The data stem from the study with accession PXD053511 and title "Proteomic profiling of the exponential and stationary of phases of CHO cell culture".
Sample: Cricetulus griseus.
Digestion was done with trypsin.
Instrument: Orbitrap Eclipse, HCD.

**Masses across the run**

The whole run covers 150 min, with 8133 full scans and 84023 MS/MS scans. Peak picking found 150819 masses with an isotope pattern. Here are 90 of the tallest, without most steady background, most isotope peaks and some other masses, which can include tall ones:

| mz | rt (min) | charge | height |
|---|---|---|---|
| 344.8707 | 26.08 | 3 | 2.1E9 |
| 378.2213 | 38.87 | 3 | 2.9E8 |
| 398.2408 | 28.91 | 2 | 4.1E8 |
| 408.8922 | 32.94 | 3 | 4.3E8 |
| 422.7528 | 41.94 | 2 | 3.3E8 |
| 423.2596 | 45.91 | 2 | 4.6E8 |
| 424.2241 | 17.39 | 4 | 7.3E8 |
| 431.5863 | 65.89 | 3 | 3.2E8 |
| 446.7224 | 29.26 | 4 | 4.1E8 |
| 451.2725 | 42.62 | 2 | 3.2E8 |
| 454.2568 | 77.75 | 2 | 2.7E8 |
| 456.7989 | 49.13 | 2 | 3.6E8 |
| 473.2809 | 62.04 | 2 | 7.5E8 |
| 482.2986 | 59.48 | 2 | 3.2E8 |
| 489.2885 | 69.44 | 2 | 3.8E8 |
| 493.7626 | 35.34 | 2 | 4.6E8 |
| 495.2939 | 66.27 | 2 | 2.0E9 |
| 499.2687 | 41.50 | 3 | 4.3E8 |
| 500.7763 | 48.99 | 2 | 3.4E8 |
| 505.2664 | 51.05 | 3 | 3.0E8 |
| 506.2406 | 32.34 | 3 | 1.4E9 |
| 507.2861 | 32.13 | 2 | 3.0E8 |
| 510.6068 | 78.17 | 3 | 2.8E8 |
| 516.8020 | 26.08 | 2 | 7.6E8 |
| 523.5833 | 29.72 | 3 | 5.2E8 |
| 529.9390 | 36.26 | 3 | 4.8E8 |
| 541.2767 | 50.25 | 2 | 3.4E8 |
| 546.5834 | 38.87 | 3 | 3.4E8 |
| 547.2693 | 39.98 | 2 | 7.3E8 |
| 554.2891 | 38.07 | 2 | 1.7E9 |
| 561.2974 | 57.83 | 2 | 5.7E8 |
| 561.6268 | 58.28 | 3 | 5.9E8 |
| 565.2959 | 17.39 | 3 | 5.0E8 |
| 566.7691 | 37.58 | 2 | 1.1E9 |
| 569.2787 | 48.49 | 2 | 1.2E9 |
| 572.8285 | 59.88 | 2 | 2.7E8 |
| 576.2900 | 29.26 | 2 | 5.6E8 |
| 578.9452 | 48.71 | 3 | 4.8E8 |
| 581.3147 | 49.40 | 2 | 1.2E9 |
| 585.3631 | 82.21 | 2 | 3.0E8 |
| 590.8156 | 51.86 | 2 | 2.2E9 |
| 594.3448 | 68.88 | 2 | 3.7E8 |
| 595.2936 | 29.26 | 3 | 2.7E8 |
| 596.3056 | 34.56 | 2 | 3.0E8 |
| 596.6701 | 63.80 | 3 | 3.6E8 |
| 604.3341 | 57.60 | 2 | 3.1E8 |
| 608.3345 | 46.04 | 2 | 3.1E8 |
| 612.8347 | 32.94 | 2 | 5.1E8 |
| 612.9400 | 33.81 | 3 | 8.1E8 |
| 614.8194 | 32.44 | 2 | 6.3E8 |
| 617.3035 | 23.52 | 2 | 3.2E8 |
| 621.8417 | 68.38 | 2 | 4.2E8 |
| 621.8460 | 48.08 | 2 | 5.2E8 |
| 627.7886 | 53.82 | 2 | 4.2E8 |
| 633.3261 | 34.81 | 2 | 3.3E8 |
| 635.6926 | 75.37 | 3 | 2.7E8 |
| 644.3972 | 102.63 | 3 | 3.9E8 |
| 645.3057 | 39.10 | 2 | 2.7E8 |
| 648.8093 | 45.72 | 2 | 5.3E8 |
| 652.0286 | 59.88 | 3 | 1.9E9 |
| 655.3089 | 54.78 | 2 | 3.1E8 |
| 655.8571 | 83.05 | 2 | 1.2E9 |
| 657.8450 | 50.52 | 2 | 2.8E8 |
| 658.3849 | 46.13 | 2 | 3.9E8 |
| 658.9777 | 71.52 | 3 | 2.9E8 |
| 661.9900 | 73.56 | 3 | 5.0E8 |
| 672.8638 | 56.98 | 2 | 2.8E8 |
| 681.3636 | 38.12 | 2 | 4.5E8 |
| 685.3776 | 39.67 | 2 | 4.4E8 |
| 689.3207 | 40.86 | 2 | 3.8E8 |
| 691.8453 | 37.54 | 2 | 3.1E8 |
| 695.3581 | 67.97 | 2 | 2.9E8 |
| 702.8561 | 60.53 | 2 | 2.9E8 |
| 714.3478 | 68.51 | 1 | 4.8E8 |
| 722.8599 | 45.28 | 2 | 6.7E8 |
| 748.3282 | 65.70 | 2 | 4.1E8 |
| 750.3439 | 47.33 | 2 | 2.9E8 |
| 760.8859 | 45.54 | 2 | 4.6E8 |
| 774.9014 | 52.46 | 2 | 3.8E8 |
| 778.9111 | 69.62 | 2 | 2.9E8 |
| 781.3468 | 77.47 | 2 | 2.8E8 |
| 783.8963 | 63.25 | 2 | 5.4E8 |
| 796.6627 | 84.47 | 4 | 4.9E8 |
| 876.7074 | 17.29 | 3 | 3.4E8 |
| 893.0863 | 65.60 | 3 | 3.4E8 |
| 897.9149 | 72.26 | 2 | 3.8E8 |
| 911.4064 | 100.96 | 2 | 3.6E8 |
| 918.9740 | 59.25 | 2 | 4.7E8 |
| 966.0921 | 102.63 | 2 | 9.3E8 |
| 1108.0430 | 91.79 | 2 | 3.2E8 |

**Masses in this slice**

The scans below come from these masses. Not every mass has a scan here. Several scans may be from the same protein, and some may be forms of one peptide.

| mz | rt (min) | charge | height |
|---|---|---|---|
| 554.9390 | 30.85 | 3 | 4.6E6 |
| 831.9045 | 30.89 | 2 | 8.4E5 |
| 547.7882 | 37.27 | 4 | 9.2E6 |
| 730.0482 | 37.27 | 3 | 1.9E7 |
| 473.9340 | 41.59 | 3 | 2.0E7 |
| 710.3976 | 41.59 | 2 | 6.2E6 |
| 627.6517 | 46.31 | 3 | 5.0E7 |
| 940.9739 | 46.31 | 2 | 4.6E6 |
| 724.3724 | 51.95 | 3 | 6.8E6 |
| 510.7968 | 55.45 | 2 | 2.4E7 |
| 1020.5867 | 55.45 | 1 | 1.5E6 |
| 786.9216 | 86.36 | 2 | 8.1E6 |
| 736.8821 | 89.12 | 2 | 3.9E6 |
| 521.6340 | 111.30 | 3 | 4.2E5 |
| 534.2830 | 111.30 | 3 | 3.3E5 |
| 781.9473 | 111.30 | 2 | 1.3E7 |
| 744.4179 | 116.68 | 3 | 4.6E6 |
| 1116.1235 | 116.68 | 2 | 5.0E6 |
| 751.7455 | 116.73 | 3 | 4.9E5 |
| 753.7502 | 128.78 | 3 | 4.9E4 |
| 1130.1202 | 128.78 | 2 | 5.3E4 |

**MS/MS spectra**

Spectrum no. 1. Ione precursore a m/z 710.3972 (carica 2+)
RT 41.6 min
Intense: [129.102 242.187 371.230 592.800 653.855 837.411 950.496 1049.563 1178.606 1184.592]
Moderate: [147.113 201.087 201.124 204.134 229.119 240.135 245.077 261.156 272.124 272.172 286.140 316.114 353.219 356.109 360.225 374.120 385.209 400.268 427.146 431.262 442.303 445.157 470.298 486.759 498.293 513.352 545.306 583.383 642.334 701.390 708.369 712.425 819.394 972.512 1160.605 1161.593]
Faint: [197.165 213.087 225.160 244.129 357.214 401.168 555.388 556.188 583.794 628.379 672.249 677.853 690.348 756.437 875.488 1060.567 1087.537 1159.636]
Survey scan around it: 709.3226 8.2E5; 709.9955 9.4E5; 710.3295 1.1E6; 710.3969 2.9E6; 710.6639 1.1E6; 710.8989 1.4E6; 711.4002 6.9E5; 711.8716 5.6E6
Best match: LKEVLEYNAVGGK 99%
Source protein: Farnesyl pyrophosphate synthase (Fdps, A0A9J7HAE3)
Explained peaks: y1-H2O = 129.102 | y1 = 147.113 | EV-CO internal = 201.124 | y2 = 204.134 | b2-NH3 = 225.160 | EV internal = 229.119 | b2 = 242.187 | y3-NH3 = 244.129 | y3 = 261.156 | b3-H2O = 353.219 | KEV internal = 357.214 | y4 = 360.225 | b3 = 371.230 | y5 = 431.262 | a4 = 442.303 | b4 = 470.298 | b8-NH3(2+) = 486.759 | y6 = 545.306 | a5 = 555.388 | b5 = 583.383 | y12(2+) = 653.855 | precursor-H2O(2+) = 701.390 | y7 = 708.369 | b6 = 712.425 | y8-H2O = 819.394 | y8 = 837.411 | b7 = 875.488 | y9 = 950.496 | b8-NH3 = 972.512 | y10 = 1049.563 | b9 = 1060.567 | b10 = 1159.636 | y11-H2O = 1160.605 | y11 = 1178.606
Likely co-fragmented peptide: GDVEEDEAVPDSEQDIKPR, 3+, precursor 710.00. Ions: b3 = 272.124 | y2 = 272.172 | y3 = 400.268 | b4 = 401.168 | y4 = 513.352 | y5 = 628.379 | y6 = 756.437 | y9 = 1087.537 | y10 = 1184.592

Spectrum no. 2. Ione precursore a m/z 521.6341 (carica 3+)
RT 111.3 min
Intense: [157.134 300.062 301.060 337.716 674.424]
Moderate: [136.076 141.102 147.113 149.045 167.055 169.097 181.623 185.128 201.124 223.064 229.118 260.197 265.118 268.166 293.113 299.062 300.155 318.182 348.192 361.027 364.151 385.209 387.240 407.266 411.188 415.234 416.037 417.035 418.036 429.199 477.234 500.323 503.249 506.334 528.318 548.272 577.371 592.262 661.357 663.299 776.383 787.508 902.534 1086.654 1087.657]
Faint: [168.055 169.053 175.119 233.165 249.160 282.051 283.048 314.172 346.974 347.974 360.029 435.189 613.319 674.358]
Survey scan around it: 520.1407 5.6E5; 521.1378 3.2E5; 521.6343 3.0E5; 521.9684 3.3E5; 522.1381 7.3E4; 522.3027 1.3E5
Best match: ALYEALDLPAVFLK 99%
Source protein: Farnesyl pyrophosphate synthase (Fdps, A0A9J7HAE3)
Explained peaks: imm(Y) = 136.076 | PA-CO internal = 141.102 | y1 = 147.113 | a2 = 157.134 | PA internal = 169.097 | b2 = 185.128 | LD-CO internal = 201.124 | LD internal = 229.118 | y2 = 260.197 | YE-CO internal = 265.118 | PAV internal = 268.166 | YE internal = 293.113 | ALD internal = 300.155 | EAL internal = 314.172 | AVF internal = 318.182 | y6(2+) = 337.716 | b3 = 348.192 | YEA internal = 364.151 | y3 = 407.266 | PAVF internal = 415.234 | EALD internal = 429.199 | b4 = 477.234 | y4 = 506.334 | PAVFL internal = 528.318 | b5 = 548.272 | y5 = 577.371 | b6 = 661.357 | y6 = 674.424 | b7 = 776.383 | y7 = 787.508 | y8 = 902.534 | y10 = 1086.654 | y10+i = 1087.657

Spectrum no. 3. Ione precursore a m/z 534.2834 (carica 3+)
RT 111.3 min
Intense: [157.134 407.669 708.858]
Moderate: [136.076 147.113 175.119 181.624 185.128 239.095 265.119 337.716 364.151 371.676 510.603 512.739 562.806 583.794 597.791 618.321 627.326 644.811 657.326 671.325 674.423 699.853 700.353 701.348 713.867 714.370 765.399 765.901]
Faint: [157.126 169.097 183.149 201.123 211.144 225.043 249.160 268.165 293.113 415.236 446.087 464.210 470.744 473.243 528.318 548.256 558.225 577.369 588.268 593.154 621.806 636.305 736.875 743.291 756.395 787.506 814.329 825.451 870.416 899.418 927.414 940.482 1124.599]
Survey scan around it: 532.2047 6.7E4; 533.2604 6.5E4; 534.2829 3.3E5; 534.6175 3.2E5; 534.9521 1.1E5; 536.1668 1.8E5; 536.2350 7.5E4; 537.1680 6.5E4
Against scan 2, the neutral mass is about 37.95 Da heavier. Recurring here: that scan's b2, y1, y5, y6, y6(2+) and y7. Moved by the same mass: that scan's b7 to 814.329, y8 to 940.482, y10 to 1124.599.
Best match: ALYEALDLPAVFLK + a calcium ion in place of two protons (+37.947 Da) (site open) 90%
Source protein: Farnesyl pyrophosphate synthase (Fdps, A0A9J7HAE3)
Explained peaks: imm(Y) = 136.076 | y1 = 147.113 | a2 = 157.134 | PA internal = 169.097 | LP-CO internal = 183.149 | b2 = 185.128 | LP internal = 211.144 | YE-CO internal = 265.119 | PAV internal = 268.165 | YE internal = 293.113 | y6(2+) = 337.716 | YEA internal = 364.151 | PAVF internal = 415.236 | y8(2+) = 470.744 | y13(3+) = 510.603 | PAVFL internal = 528.318 | y10(2+) = 562.806 | y5 = 577.369 | y11-H2O(2+) = 618.321 | y11(2+) = 627.326 | y6 = 674.423 | y12-H2O(2+) = 699.853 | y12-H2O(2+)+i = 700.353 | y12(2+) = 708.858 | y13-H2O(2+) = 756.395 | y13(2+) = 765.399 | y13(2+)+i = 765.901 | y7 = 787.506 | b7 = 814.329 | a8 = 899.418 | b8 = 927.414 | y8 = 940.482 | y10 = 1124.599

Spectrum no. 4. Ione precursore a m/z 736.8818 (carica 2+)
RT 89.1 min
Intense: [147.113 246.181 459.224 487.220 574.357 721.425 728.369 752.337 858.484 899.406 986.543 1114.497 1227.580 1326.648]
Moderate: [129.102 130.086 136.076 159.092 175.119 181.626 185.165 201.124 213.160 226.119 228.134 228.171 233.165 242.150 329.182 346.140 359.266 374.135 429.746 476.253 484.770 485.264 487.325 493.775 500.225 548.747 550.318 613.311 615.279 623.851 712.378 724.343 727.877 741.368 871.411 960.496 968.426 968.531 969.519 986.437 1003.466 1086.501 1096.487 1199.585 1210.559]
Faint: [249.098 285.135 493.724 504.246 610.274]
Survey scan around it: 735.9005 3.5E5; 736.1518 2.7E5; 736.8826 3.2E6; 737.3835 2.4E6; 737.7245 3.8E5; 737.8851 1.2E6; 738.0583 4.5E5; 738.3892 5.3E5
Best match: (-17.03)-QDFIQHFSQIVK 99%
Source protein: Farnesyl pyrophosphate synthase (Fdps, A0A9J7HAE3)
Explained peaks: y1-H2O = 129.102 | y1-NH3 = 130.086 | y1 = 147.113 | IV-CO internal = 185.165 | IV internal = 213.160 | y2-H2O = 228.171 | IQ internal = 242.150 | y2 = 246.181 | HF internal = 285.135 | SQI internal = 329.182 | a3 = 346.140 | y3 = 359.266 | b3 = 374.135 | y7(2+) = 429.746 | a4 = 459.224 | FSQI internal = 476.253 | y8-H2O(2+) = 484.770 | y8-NH3(2+) = 485.264 | b4 = 487.220 | y4 = 487.325 | b8(2+) = 493.724 | y8(2+) = 493.775 | QHFS internal = 500.225 | DFIQ internal = 504.246 | b9-H2O(2+) = 548.747 | y9(2+) = 550.318 | y5 = 574.357 | b5 = 615.279 | y10(2+) = 623.851 | y6 = 721.425 | a6 = 724.343 | precursor-H2O(2+) = 727.877 | precursor-NH3(2+) = 728.369 | b6 = 752.337 | y7 = 858.484 | a7 = 871.411 | b7 = 899.406 | b8-H2O = 968.426 | y8-H2O = 968.531 | y8-NH3 = 969.519 | b8 = 986.437 | y8 = 986.543 | a9 = 1086.501 | b9-H2O = 1096.487 | b9 = 1114.497 | a10 = 1199.585 | b10-NH3 = 1210.559 | b10 = 1227.580 | b11 = 1326.648

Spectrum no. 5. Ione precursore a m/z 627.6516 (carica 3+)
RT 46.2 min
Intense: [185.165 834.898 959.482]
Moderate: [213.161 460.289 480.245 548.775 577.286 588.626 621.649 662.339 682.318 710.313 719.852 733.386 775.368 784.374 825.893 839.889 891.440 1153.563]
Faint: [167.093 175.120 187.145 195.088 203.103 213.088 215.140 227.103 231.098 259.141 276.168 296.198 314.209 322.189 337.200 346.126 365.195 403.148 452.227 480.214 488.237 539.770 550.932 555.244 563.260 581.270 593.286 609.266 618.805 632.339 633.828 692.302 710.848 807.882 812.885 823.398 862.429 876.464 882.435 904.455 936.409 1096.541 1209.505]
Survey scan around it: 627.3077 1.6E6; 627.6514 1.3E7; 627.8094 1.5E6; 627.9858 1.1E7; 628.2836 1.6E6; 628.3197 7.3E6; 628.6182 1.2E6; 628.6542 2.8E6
Best match: VLTEDGLGHPETGDAITR 99%
Source protein: Farnesyl pyrophosphate synthase (Fdps, A0A9J7HAE3)
Explained peaks: GH-CO internal = 167.093 | y1 = 175.120 | a2 = 185.165 | LT-CO internal = 187.145 | GH internal = 195.088 | TE-CO internal = 203.103 | TE-H2O internal = 213.088 | b2 = 213.161 | LT internal = 215.140 | PE internal = 227.103 | TE internal = 231.098 | y2-NH3 = 259.141 | y2 = 276.168 | b3-H2O = 296.198 | b3 = 314.209 | TED internal = 346.126 | GLGH internal = 365.195 | TEDG internal = 403.148 | y4 = 460.289 | y9(2+) = 480.245 | y10-H2O(2+) = 539.770 | y10(2+) = 548.775 | y11(2+) = 577.286 | precursor-H2O(3+) = 621.649 | y6 = 632.339 | y12(2+) = 633.828 | y13(2+) = 662.339 | y14-H2O(2+) = 710.848 | y14(2+) = 719.852 | y7 = 733.386 | y15-H2O(2+) = 775.368 | y15(2+) = 784.374 | y16-H2O(2+) = 825.893 | y16(2+) = 834.898 | y8 = 862.429 | y17-H2O(2+) = 882.435 | y17(2+) = 891.440 | b9-H2O = 904.455 | y9 = 959.482 | y10 = 1096.541 | y11 = 1153.563

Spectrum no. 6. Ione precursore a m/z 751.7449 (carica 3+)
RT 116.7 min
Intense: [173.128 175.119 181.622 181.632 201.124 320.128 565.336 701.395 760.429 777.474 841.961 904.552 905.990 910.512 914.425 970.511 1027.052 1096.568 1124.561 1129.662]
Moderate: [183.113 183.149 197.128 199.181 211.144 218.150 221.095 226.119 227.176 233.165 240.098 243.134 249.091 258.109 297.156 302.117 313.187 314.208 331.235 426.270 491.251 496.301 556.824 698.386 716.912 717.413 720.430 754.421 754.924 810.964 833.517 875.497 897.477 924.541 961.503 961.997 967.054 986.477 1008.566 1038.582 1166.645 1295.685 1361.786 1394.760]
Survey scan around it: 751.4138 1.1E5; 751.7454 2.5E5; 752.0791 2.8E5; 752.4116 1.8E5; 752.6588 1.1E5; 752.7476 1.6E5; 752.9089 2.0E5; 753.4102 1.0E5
Best match: no confident match

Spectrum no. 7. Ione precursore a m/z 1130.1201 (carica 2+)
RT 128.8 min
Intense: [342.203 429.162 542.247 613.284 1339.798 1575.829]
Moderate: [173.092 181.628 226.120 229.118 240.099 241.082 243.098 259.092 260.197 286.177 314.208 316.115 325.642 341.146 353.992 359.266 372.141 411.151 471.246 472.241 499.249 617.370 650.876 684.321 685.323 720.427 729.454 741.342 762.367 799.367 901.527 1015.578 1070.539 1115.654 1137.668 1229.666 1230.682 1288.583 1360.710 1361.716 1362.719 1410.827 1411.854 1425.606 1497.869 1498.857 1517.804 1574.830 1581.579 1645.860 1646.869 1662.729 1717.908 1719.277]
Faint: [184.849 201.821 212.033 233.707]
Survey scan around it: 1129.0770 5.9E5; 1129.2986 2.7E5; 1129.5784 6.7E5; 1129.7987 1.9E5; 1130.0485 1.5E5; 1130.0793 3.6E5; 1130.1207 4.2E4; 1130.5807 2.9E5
Best match: (+27.99)-SLIEQYSAPLPQAIFLELAK 35%
Source protein: Farnesyl pyrophosphate synthase (Fdps, A0A9J7HAE3), if the peptide is right
Explained peaks: b2 = 229.118 | a3 = 314.208 | b3 = 342.203 | b4 = 471.246 | y6 = 720.427 | b6 = 762.367 | y9-NH3 = 1015.578 | y12 = 1339.798 | y13 = 1410.827 | y14 = 1497.869

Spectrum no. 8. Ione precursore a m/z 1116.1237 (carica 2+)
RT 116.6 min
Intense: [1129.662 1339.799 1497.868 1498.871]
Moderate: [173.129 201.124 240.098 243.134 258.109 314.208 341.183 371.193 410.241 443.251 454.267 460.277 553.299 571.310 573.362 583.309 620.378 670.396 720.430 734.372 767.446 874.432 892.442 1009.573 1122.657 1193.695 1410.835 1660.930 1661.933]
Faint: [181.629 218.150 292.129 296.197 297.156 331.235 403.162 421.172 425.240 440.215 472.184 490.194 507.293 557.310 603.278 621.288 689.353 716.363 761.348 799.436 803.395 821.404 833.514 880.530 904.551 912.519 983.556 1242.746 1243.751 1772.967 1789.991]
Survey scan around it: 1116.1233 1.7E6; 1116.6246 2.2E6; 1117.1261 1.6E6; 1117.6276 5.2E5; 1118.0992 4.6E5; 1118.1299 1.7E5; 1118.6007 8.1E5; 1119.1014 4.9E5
Best match: SLIEQYSAPLPQAIFLELAK 99%
Source protein: Farnesyl pyrophosphate synthase (Fdps, A0A9J7HAE3)
Explained peaks: a2 = 173.129 | b2 = 201.124 | y2 = 218.150 | EQ-H2O internal = 240.098 | IE internal = 243.134 | EQ internal = 258.109 | QY internal = 292.129 | b3-H2O = 296.197 | PQA internal = 297.156 | b3 = 314.208 | y3 = 331.235 | IEQ internal = 371.193 | EQY-H2O internal = 403.162 | LPQA internal = 410.241 | EQY internal = 421.172 | b4-H2O = 425.240 | b4 = 443.251 | y4 = 460.277 | PLPQA internal = 507.293 | b5-H2O = 553.299 | PQAIF internal = 557.310 | b5 = 571.310 | y5 = 573.362 | PLPQAI internal = 620.378 | PQAIFL internal = 670.396 | b6-H2O = 716.363 | y6 = 720.430 | b6 = 734.372 | b7-H2O = 803.395 | b7 = 821.404 | y7 = 833.514 | b8-H2O = 874.432 | b8 = 892.442 | y8 = 904.551 | y10 = 1129.662 | y11 = 1242.746 | y11+i = 1243.751 | y12 = 1339.799 | y13 = 1410.835 | y14 = 1497.868 | y14+i = 1498.871 | y15 = 1660.930 | y15+i = 1661.933

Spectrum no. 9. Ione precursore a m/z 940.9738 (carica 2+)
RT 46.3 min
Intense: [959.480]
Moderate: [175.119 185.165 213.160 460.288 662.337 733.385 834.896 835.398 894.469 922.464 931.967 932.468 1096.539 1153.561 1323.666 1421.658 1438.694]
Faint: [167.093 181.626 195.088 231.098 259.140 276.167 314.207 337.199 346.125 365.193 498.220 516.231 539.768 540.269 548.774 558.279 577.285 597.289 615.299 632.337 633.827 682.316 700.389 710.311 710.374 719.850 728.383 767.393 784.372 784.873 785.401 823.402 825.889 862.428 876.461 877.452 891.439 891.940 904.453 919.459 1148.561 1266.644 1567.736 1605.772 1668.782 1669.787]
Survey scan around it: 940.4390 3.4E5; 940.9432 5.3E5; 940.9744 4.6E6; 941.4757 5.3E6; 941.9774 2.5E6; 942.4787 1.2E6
The same neutral mass as scan 5, in a different charge state and at about the same time. Shared peaks include that scan's y11, y11(2+), y12(2+), y13(2+), y14(2+), y15(2+), y16(2+) and y17(2+).
Best match: VLTEDGLGHPETGDAITR 99%
Source protein: Farnesyl pyrophosphate synthase (Fdps, A0A9J7HAE3)
Explained peaks: GH-CO internal = 167.093 | y1 = 175.119 | a2 = 185.165 | GH internal = 195.088 | b2 = 213.160 | TE internal = 231.098 | y2-NH3 = 259.140 | y2 = 276.167 | b3 = 314.207 | TED internal = 346.125 | GLGH internal = 365.193 | y4 = 460.288 | y10-H2O(2+) = 539.768 | b5-H2O = 540.269 | y10(2+) = 548.774 | b5 = 558.279 | y11(2+) = 577.285 | b6-H2O = 597.289 | b6 = 615.299 | y6 = 632.337 | y12(2+) = 633.827 | y13(2+) = 662.337 | a7 = 700.389 | b7-H2O = 710.374 | y14(2+) = 719.850 | b7 = 728.383 | y7 = 733.385 | b8-H2O = 767.393 | y15(2+) = 784.372 | y15(2+)+i = 784.873 | b8 = 785.401 | y16-H2O(2+) = 825.889 | y16(2+) = 834.896 | y16(2+)+i = 835.398 | y8 = 862.428 | y17(2+) = 891.439 | y17(2+)+i = 891.940 | a9 = 894.469 | b9-H2O = 904.453 | b9 = 922.464 | precursor-H2O(2+) = 931.967 | precursor-H2O(2+)+i = 932.468 | y9 = 959.480 | y10 = 1096.539 | b11 = 1148.561 | y11 = 1153.561 | y12 = 1266.644 | y13 = 1323.666 | b14 = 1421.658 | y14 = 1438.694 | y15 = 1567.736 | b16 = 1605.772 | y16 = 1668.782 | y16+i = 1669.787

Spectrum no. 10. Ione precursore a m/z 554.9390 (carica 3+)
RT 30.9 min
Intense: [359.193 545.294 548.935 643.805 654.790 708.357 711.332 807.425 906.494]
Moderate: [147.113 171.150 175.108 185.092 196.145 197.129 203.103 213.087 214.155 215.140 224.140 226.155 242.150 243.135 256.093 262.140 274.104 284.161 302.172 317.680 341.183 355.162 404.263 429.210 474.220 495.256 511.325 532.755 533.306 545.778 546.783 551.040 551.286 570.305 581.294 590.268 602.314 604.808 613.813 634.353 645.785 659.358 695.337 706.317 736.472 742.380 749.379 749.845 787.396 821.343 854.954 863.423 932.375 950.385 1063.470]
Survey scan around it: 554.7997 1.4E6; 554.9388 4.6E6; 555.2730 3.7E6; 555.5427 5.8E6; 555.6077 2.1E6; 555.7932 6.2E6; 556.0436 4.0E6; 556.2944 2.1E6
Best match: QILEDNYGQKDPDK 99%
Source protein: Farnesyl pyrophosphate synthase (Fdps, A0A9J7HAE3)
Explained peaks: y1 = 147.113 | DP-CO internal = 185.092 | DP internal = 213.087 | a2 = 214.155 | LE-CO internal = 215.140 | b2-H2O = 224.140 | b2 = 242.150 | LE internal = 243.135 | y2 = 262.140 | y3-H2O = 341.183 | y3 = 359.193 | GQKD internal = 429.210 | y4 = 474.220 | y9(2+) = 532.755 | precursor-H2O(3+) = 548.935 | b5-H2O = 581.294 | y10(2+) = 590.268 | y5 = 602.314 | b11-H2O(2+) = 643.805 | y11-H2O(2+) = 645.785 | y11(2+) = 654.790 | b6-H2O = 695.337 | y12(2+) = 711.332 | b13-H2O(2+) = 749.845 | y7 = 787.396
Likely co-fragmented peptide: QDGPLPKPHSVSLNDTETRK, 4+, precursor 555.54. Ions: y3 = 404.263 | y4 = 533.306 | y5 = 634.353 | y6 = 749.379 | y7 = 863.423

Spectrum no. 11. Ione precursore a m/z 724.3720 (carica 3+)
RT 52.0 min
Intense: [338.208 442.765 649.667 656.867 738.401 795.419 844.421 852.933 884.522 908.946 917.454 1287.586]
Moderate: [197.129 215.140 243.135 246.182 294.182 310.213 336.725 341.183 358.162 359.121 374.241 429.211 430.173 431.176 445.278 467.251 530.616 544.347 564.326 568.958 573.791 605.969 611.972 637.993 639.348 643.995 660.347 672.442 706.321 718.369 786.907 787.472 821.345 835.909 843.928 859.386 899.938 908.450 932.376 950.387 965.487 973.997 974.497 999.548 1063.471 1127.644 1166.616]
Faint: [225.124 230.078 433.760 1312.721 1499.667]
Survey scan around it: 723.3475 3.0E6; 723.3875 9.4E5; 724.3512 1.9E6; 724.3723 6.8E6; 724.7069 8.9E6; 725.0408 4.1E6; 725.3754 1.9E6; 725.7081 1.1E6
Best match: (-17.03)-QILEDNYGQKDPDKVAQVK 99%
Source protein: Farnesyl pyrophosphate synthase (Fdps, A0A9J7HAE3)
Explained peaks: a2 = 197.129 | LE-CO internal = 215.140 | b2 = 225.124 | DN internal = 230.078 | LE internal = 243.135 | y2 = 246.182 | a3 = 310.213 | y6(2+) = 336.725 | b3 = 338.208 | KDP internal = 341.183 | LED internal = 358.162 | EDN internal = 359.121 | y3 = 374.241 | GQKD internal = 429.211 | y8-H2O(2+) = 433.760 | y8(2+) = 442.765 | y4 = 445.278 | b4 = 467.251 | y5 = 544.347 | y10(2+) = 564.326 | y16(3+) = 611.972 | PDKVAQ internal = 639.348 | y17(3+) = 649.667 | y12(2+) = 656.867 | y6 = 672.442 | precursor-H2O(3+) = 718.369 | y13(2+) = 738.401 | y14-NH3(2+) = 786.907 | y7 = 787.472 | y14(2+) = 795.419 | y15-H2O(2+) = 843.928 | y15-NH3(2+) = 844.421 | y15(2+) = 852.933 | b7 = 859.386 | y8 = 884.522 | y16-H2O(2+) = 908.450 | y16-NH3(2+) = 908.946 | y16(2+) = 917.454 | y17-NH3(2+) = 965.487 | y17(2+) = 973.997 | y17(2+)+i = 974.497 | y9 = 999.548 | y10 = 1127.644 | b11 = 1287.586 | y12 = 1312.721 | b13 = 1499.667

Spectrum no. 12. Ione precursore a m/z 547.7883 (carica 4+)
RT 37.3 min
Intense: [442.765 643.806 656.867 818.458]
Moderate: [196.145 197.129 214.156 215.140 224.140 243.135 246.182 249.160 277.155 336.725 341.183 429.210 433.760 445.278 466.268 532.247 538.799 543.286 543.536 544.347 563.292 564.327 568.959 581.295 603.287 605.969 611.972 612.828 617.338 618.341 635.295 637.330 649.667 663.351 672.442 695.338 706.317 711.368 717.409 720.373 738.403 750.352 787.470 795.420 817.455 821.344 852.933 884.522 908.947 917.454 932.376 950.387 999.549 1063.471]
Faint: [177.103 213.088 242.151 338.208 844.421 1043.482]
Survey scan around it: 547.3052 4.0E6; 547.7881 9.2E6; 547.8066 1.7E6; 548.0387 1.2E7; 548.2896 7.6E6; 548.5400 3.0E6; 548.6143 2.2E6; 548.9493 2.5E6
Compared with scan 11, this peptide measures about 17.03 Da heavier. Shared peaks include scan 11's y10(2+), y12(2+), y13(2+), y14(2+), y15(2+), y16(2+), y16(3+) and y17(3+). Moved by the same mass: that scan's b2 to 242.151.
Best match: QILEDNYGQKDPDKVAQVK 99%
Source protein: Farnesyl pyrophosphate synthase (Fdps, A0A9J7HAE3)
Explained peaks: DP internal = 213.088 | a2 = 214.156 | LE-CO internal = 215.140 | b2-H2O = 224.140 | b2 = 242.151 | LE internal = 243.135 | y2 = 246.182 | y6(2+) = 336.725 | b3-NH3 = 338.208 | KDP internal = 341.183 | GQKD internal = 429.210 | y8-H2O(2+) = 433.760 | y8(2+) = 442.765 | y4 = 445.278 | b4-H2O = 466.268 | precursor-H2O(4+) = 543.286 | precursor-NH3(4+) = 543.536 | y5 = 544.347 | y10(2+) = 564.327 | y15(3+) = 568.959 | b5-H2O = 581.295 | y16(3+) = 611.972 | b11-H2O(2+) = 643.806 | y17(3+) = 649.667 | y12(2+) = 656.867 | y6 = 672.442 | b6-H2O = 695.338 | y13(2+) = 738.403 | y7 = 787.470 | y14(2+) = 795.420 | y15-NH3(2+) = 844.421 | y15(2+) = 852.933 | y8 = 884.522 | y16-NH3(2+) = 908.947 | y16(2+) = 917.454 | y9 = 999.549 | b9-H2O = 1043.482

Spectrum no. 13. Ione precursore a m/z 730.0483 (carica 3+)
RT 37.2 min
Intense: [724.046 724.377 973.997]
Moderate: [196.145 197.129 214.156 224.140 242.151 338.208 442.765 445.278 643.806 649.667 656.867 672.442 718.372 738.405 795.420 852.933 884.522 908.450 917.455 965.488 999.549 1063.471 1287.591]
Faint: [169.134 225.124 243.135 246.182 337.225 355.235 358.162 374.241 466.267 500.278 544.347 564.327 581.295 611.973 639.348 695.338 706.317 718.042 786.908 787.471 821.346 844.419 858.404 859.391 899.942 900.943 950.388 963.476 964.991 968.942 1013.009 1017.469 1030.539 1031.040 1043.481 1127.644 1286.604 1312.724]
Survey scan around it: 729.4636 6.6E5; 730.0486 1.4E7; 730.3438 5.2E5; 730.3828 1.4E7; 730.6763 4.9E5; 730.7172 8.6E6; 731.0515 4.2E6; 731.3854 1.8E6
The same neutral mass as scan 12, at another charge and at about the same time. Recurring here: that scan's y10(2+), y12(2+), y13(2+), y14(2+), y15(2+), y16(2+), y16(3+) and y17(3+).
Best match: QILEDNYGQKDPDKVAQVK 99%
Source protein: Farnesyl pyrophosphate synthase (Fdps, A0A9J7HAE3)
Explained peaks: a2 = 214.156 | b2-H2O = 224.140 | b2-NH3 = 225.124 | b2 = 242.151 | LE internal = 243.135 | y2 = 246.182 | b3-H2O = 337.225 | b3-NH3 = 338.208 | b3 = 355.235 | LED internal = 358.162 | y3 = 374.241 | y8(2+) = 442.765 | y4 = 445.278 | b4-H2O = 466.267 | y9(2+) = 500.278 | y5 = 544.347 | y10(2+) = 564.327 | b5-H2O = 581.295 | y16(3+) = 611.973 | PDKVAQ internal = 639.348 | b11-H2O(2+) = 643.806 | y17(3+) = 649.667 | y12(2+) = 656.867 | y6 = 672.442 | b6-H2O = 695.338 | precursor-H2O(3+) = 724.046 | precursor-NH3(3+) = 724.377 | y13(2+) = 738.405 | y14-NH3(2+) = 786.908 | y7 = 787.471 | y14(2+) = 795.420 | y15-NH3(2+) = 844.419 | y15(2+) = 852.933 | b7-H2O = 858.404 | b7-NH3 = 859.391 | y8 = 884.522 | y16-H2O(2+) = 908.450 | y16(2+) = 917.455 | b17-NH3(2+) = 963.476 | y17-H2O(2+) = 964.991 | y17-NH3(2+) = 965.488 | y17(2+) = 973.997 | y9 = 999.549 | b18-NH3(2+) = 1013.009 | y18(2+) = 1030.539 | y18(2+)+i = 1031.040 | b9-H2O = 1043.481 | y10 = 1127.644 | b11-H2O = 1286.604 | b11-NH3 = 1287.591 | y12 = 1312.724

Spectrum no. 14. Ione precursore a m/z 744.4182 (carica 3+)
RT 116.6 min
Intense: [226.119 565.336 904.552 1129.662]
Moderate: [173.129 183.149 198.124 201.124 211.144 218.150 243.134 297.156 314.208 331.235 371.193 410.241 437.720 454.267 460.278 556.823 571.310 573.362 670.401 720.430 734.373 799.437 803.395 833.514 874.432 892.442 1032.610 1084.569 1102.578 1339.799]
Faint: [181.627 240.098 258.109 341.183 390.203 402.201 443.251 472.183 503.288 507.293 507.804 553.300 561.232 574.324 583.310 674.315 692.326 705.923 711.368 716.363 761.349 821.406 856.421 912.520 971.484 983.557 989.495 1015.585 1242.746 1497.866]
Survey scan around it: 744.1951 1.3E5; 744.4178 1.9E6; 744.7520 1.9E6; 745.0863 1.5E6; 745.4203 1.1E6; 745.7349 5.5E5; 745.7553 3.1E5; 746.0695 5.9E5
The same neutral mass as scan 8, at another charge and at about the same time. Shared peaks include scan 8's y5, y6, y7, y8, y10, y11, y12 and y14.
Best match: SLIEQYSAPLPQAIFLELAK 99%
Source protein: Farnesyl pyrophosphate synthase (Fdps, A0A9J7HAE3)
Explained peaks: a2 = 173.129 | PL-CO internal = 183.149 | PQ-CO internal = 198.124 | b2 = 201.124 | PL internal = 211.144 | y2 = 218.150 | PQ internal = 226.119 | EQ-H2O internal = 240.098 | IE internal = 243.134 | EQ internal = 258.109 | PQA internal = 297.156 | b3 = 314.208 | y3 = 331.235 | IEQ internal = 371.193 | FLE internal = 390.203 | LPQA internal = 410.241 | b4 = 443.251 | y4 = 460.278 | IFLE internal = 503.288 | PLPQA internal = 507.293 | y9-H2O(2+) = 507.804 | b5-H2O = 553.300 | y10-NH3(2+) = 556.823 | y10(2+) = 565.336 | b5 = 571.310 | y5 = 573.362 | y12(2+) = 670.401 | y13(2+) = 705.923 | b6-H2O = 716.363 | y6 = 720.430 | b6 = 734.373 | b7-H2O = 803.395 | b7 = 821.406 | y7 = 833.514 | b8-H2O = 874.432 | b8 = 892.442 | y8 = 904.552 | b9-H2O = 971.484 | b9 = 989.495 | y9-NH3 = 1015.585 | y9 = 1032.610 | b10-H2O = 1084.569 | b10 = 1102.578 | y10 = 1129.662 | y11 = 1242.746 | y12 = 1339.799 | y14 = 1497.866

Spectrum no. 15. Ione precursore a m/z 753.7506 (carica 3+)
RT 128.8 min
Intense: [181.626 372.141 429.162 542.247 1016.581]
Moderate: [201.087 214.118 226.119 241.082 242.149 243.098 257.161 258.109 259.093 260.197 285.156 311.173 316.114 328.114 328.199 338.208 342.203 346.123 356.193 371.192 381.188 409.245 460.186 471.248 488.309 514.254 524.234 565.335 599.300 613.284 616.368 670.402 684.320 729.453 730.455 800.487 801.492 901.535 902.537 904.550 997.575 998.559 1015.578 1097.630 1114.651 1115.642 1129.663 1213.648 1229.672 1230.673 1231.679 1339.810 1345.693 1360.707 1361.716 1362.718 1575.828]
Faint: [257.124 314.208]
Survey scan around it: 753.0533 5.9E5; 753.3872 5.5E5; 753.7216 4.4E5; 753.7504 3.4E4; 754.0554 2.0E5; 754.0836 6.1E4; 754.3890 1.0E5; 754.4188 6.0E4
Best match: (+27.99)-SLIEQYSAPLPQAIFLELAK 35%; else S(+27.99)LIEQYSAPLPQAIFLELAK 5%
Too few site-determining ions to place the modification firmly.
Source protein: Farnesyl pyrophosphate synthase (Fdps, A0A9J7HAE3), if the peptide is right
Explained peaks under the best match: a3 = 314.208 | b3 = 342.203 | b4 = 471.248 | y10(2+) = 565.335 | b5 = 599.300 | y12(2+) = 670.402 | y8 = 904.550 | y9-NH3 = 1015.578 | y10 = 1129.663 | y12 = 1339.810

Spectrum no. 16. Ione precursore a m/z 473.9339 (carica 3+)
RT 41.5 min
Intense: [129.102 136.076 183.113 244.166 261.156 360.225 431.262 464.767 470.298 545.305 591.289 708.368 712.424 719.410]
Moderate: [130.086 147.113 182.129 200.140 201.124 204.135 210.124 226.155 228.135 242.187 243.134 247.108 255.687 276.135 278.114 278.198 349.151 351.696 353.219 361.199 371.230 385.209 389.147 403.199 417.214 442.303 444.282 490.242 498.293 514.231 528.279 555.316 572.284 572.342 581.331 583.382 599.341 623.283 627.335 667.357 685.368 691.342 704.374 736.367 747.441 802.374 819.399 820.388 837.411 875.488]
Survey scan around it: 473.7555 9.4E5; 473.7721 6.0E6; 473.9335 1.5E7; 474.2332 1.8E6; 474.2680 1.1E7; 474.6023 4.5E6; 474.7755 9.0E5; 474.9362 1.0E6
Same neutral mass as scan 1, at another charge and at about the same time. The peaks in common include scan 1's y1, y2, y3, y4, y5, y6, y7 and y8.
Best match: LKEVLEYNAVGGK 99%
Source protein: Farnesyl pyrophosphate synthase (Fdps, A0A9J7HAE3)
Explained peaks: y1-H2O = 129.102 | y1-NH3 = 130.086 | imm(Y) = 136.076 | y1 = 147.113 | y2 = 204.135 | AVG internal = 228.135 | b2 = 242.187 | LE internal = 243.134 | y3 = 261.156 | YN internal = 278.114 | YNA internal = 349.151 | b3-H2O = 353.219 | y4 = 360.225 | b3 = 371.230 | y5 = 431.262 | a4 = 442.303 | b4 = 470.298 | y6-NH3 = 528.279 | y6 = 545.305 | b5 = 583.382 | y7-NH3 = 691.342 | y7 = 708.368 | b6 = 712.424 | y8-H2O = 819.399 | y8-NH3 = 820.388 | y8 = 837.411 | b7 = 875.488

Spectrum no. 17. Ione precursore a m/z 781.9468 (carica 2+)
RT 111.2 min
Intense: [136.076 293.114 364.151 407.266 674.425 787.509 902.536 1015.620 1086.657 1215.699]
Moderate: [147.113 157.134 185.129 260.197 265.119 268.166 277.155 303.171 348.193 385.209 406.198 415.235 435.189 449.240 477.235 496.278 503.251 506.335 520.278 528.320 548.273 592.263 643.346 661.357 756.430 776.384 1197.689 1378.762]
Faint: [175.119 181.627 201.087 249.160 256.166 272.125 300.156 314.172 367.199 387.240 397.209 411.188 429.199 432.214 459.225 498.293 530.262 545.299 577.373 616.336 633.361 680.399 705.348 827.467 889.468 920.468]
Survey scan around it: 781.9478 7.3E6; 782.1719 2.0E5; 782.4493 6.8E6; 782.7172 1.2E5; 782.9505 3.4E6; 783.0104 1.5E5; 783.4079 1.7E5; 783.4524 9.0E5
The same neutral mass as scan 2, in a different charge state and at about the same time. Shared peaks include scan 2's y2, y3, y4, y5, y6, y7, y8 and y10.
Best match: ALYEALDLPAVFLK 99%
Source protein: Farnesyl pyrophosphate synthase (Fdps, A0A9J7HAE3)
Explained peaks: imm(Y) = 136.076 | y1 = 147.113 | a2 = 157.134 | b2 = 185.129 | EA internal = 201.087 | LY-CO internal = 249.160 | y2 = 260.197 | YE-CO internal = 265.119 | PAV internal = 268.166 | LY internal = 277.155 | YE internal = 293.114 | ALD internal = 300.156 | EAL internal = 314.172 | b3 = 348.193 | YEA internal = 364.151 | DLPA internal = 397.209 | LYE internal = 406.198 | y3 = 407.266 | PAVF internal = 415.235 | EALD internal = 429.199 | a4 = 449.240 | b4-H2O = 459.225 | b4 = 477.235 | y4 = 506.335 | a5 = 520.278 | PAVFL internal = 528.320 | b5-H2O = 530.262 | b5 = 548.273 | y5 = 577.373 | a6 = 633.361 | b6-H2O = 643.346 | b6 = 661.357 | y6 = 674.425 | b7 = 776.384 | y7 = 787.509 | b8 = 889.468 | y8 = 902.536 | y9 = 1015.620 | y10 = 1086.657 | y11-H2O = 1197.689 | y11 = 1215.699 | y12 = 1378.762

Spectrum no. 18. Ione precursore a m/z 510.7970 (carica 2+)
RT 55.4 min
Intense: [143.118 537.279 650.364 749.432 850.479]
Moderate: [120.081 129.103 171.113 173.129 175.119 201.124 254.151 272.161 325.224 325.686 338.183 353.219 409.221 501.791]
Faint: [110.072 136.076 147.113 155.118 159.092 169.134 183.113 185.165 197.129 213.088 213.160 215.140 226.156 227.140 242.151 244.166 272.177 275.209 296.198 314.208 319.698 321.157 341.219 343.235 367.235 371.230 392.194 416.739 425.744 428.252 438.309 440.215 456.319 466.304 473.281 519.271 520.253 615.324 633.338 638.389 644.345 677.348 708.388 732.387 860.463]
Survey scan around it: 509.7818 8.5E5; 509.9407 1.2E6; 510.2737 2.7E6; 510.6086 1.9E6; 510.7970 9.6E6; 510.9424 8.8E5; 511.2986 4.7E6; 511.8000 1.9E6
Best match: GLTVLQAYR 99%
Source protein: Farnesyl pyrophosphate synthase (Fdps, A0A9J7HAE3)
Explained peaks: imm(Y) = 136.076 | a2 = 143.118 | b2 = 171.113 | TV-CO internal = 173.129 | y1 = 175.119 | TV-H2O internal = 183.113 | VL-CO internal = 185.165 | LT-H2O internal = 197.129 | TV internal = 201.124 | VL internal = 213.160 | LT internal = 215.140 | LQ internal = 242.151 | a3 = 244.166 | b3-H2O = 254.151 | b3 = 272.161 | LTV-H2O internal = 296.198 | LTV internal = 314.208 | y2-NH3 = 321.157 | y5(2+) = 325.686 | y2 = 338.183 | VLQ internal = 341.219 | a4 = 343.235 | b4-H2O = 353.219 | b4 = 371.230 | y3-NH3 = 392.194 | y3 = 409.221 | y7-H2O(2+) = 416.739 | y7(2+) = 425.744 | b5-H2O = 466.304 | y8-H2O(2+) = 473.281 | precursor-H2O(2+) = 501.791 | y4-H2O = 519.271 | y4-NH3 = 520.253 | y4 = 537.279 | y5-NH3 = 633.338 | y5 = 650.364 | y6 = 749.432 | y7 = 850.479

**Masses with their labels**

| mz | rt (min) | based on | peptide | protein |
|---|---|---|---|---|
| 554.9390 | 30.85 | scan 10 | QILEDNYGQKDPDK | Fdps |
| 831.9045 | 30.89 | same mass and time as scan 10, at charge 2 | QILEDNYGQKDPDK | Fdps |
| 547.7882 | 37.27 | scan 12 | QILEDNYGQKDPDKVAQVK | Fdps |
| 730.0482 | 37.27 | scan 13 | QILEDNYGQKDPDKVAQVK | Fdps |
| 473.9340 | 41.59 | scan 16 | LKEVLEYNAVGGK | Fdps |
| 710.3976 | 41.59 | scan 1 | LKEVLEYNAVGGK | Fdps |
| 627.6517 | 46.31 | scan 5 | VLTEDGLGHPETGDAITR | Fdps |
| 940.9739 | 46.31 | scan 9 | VLTEDGLGHPETGDAITR | Fdps |
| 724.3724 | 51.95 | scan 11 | (-17.03)-QILEDNYGQKDPDKVAQVK | Fdps |
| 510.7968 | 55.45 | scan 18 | GLTVLQAYR | Fdps |
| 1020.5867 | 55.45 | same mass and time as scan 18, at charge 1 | GLTVLQAYR | Fdps |
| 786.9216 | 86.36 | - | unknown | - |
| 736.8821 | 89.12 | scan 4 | (-17.03)-QDFIQHFSQIVK | Fdps |
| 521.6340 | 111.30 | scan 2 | ALYEALDLPAVFLK | Fdps |
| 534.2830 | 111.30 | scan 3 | ALYEALDLPAVFLK with a calcium ion in place of two protons (+37.947 Da) (unlocalised) | Fdps |
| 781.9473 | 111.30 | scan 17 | ALYEALDLPAVFLK | Fdps |
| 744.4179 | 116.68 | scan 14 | SLIEQYSAPLPQAIFLELAK | Fdps |
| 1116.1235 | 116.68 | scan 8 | SLIEQYSAPLPQAIFLELAK | Fdps |
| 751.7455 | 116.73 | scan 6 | unknown | - |
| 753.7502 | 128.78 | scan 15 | (+27.99)-SLIEQYSAPLPQAIFLELAK (only a guess) | Fdps, if the peptide is right |
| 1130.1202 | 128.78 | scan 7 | (+27.99)-SLIEQYSAPLPQAIFLELAK (only a guess) | Fdps, if the peptide is right |

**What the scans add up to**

- Scans 1, 2, 3, 4, 5, 8, 9, 10, 11, 12, 13, 14, 16, 17 and 18: 8 peptides of Farnesyl pyrophosphate synthase (Fdps, A0A9J7HAE3). These scans cover residues 82-124, 128-136, 351-383 and 394-413 of its 420 residues. Scans 7 and 15 may belong here too.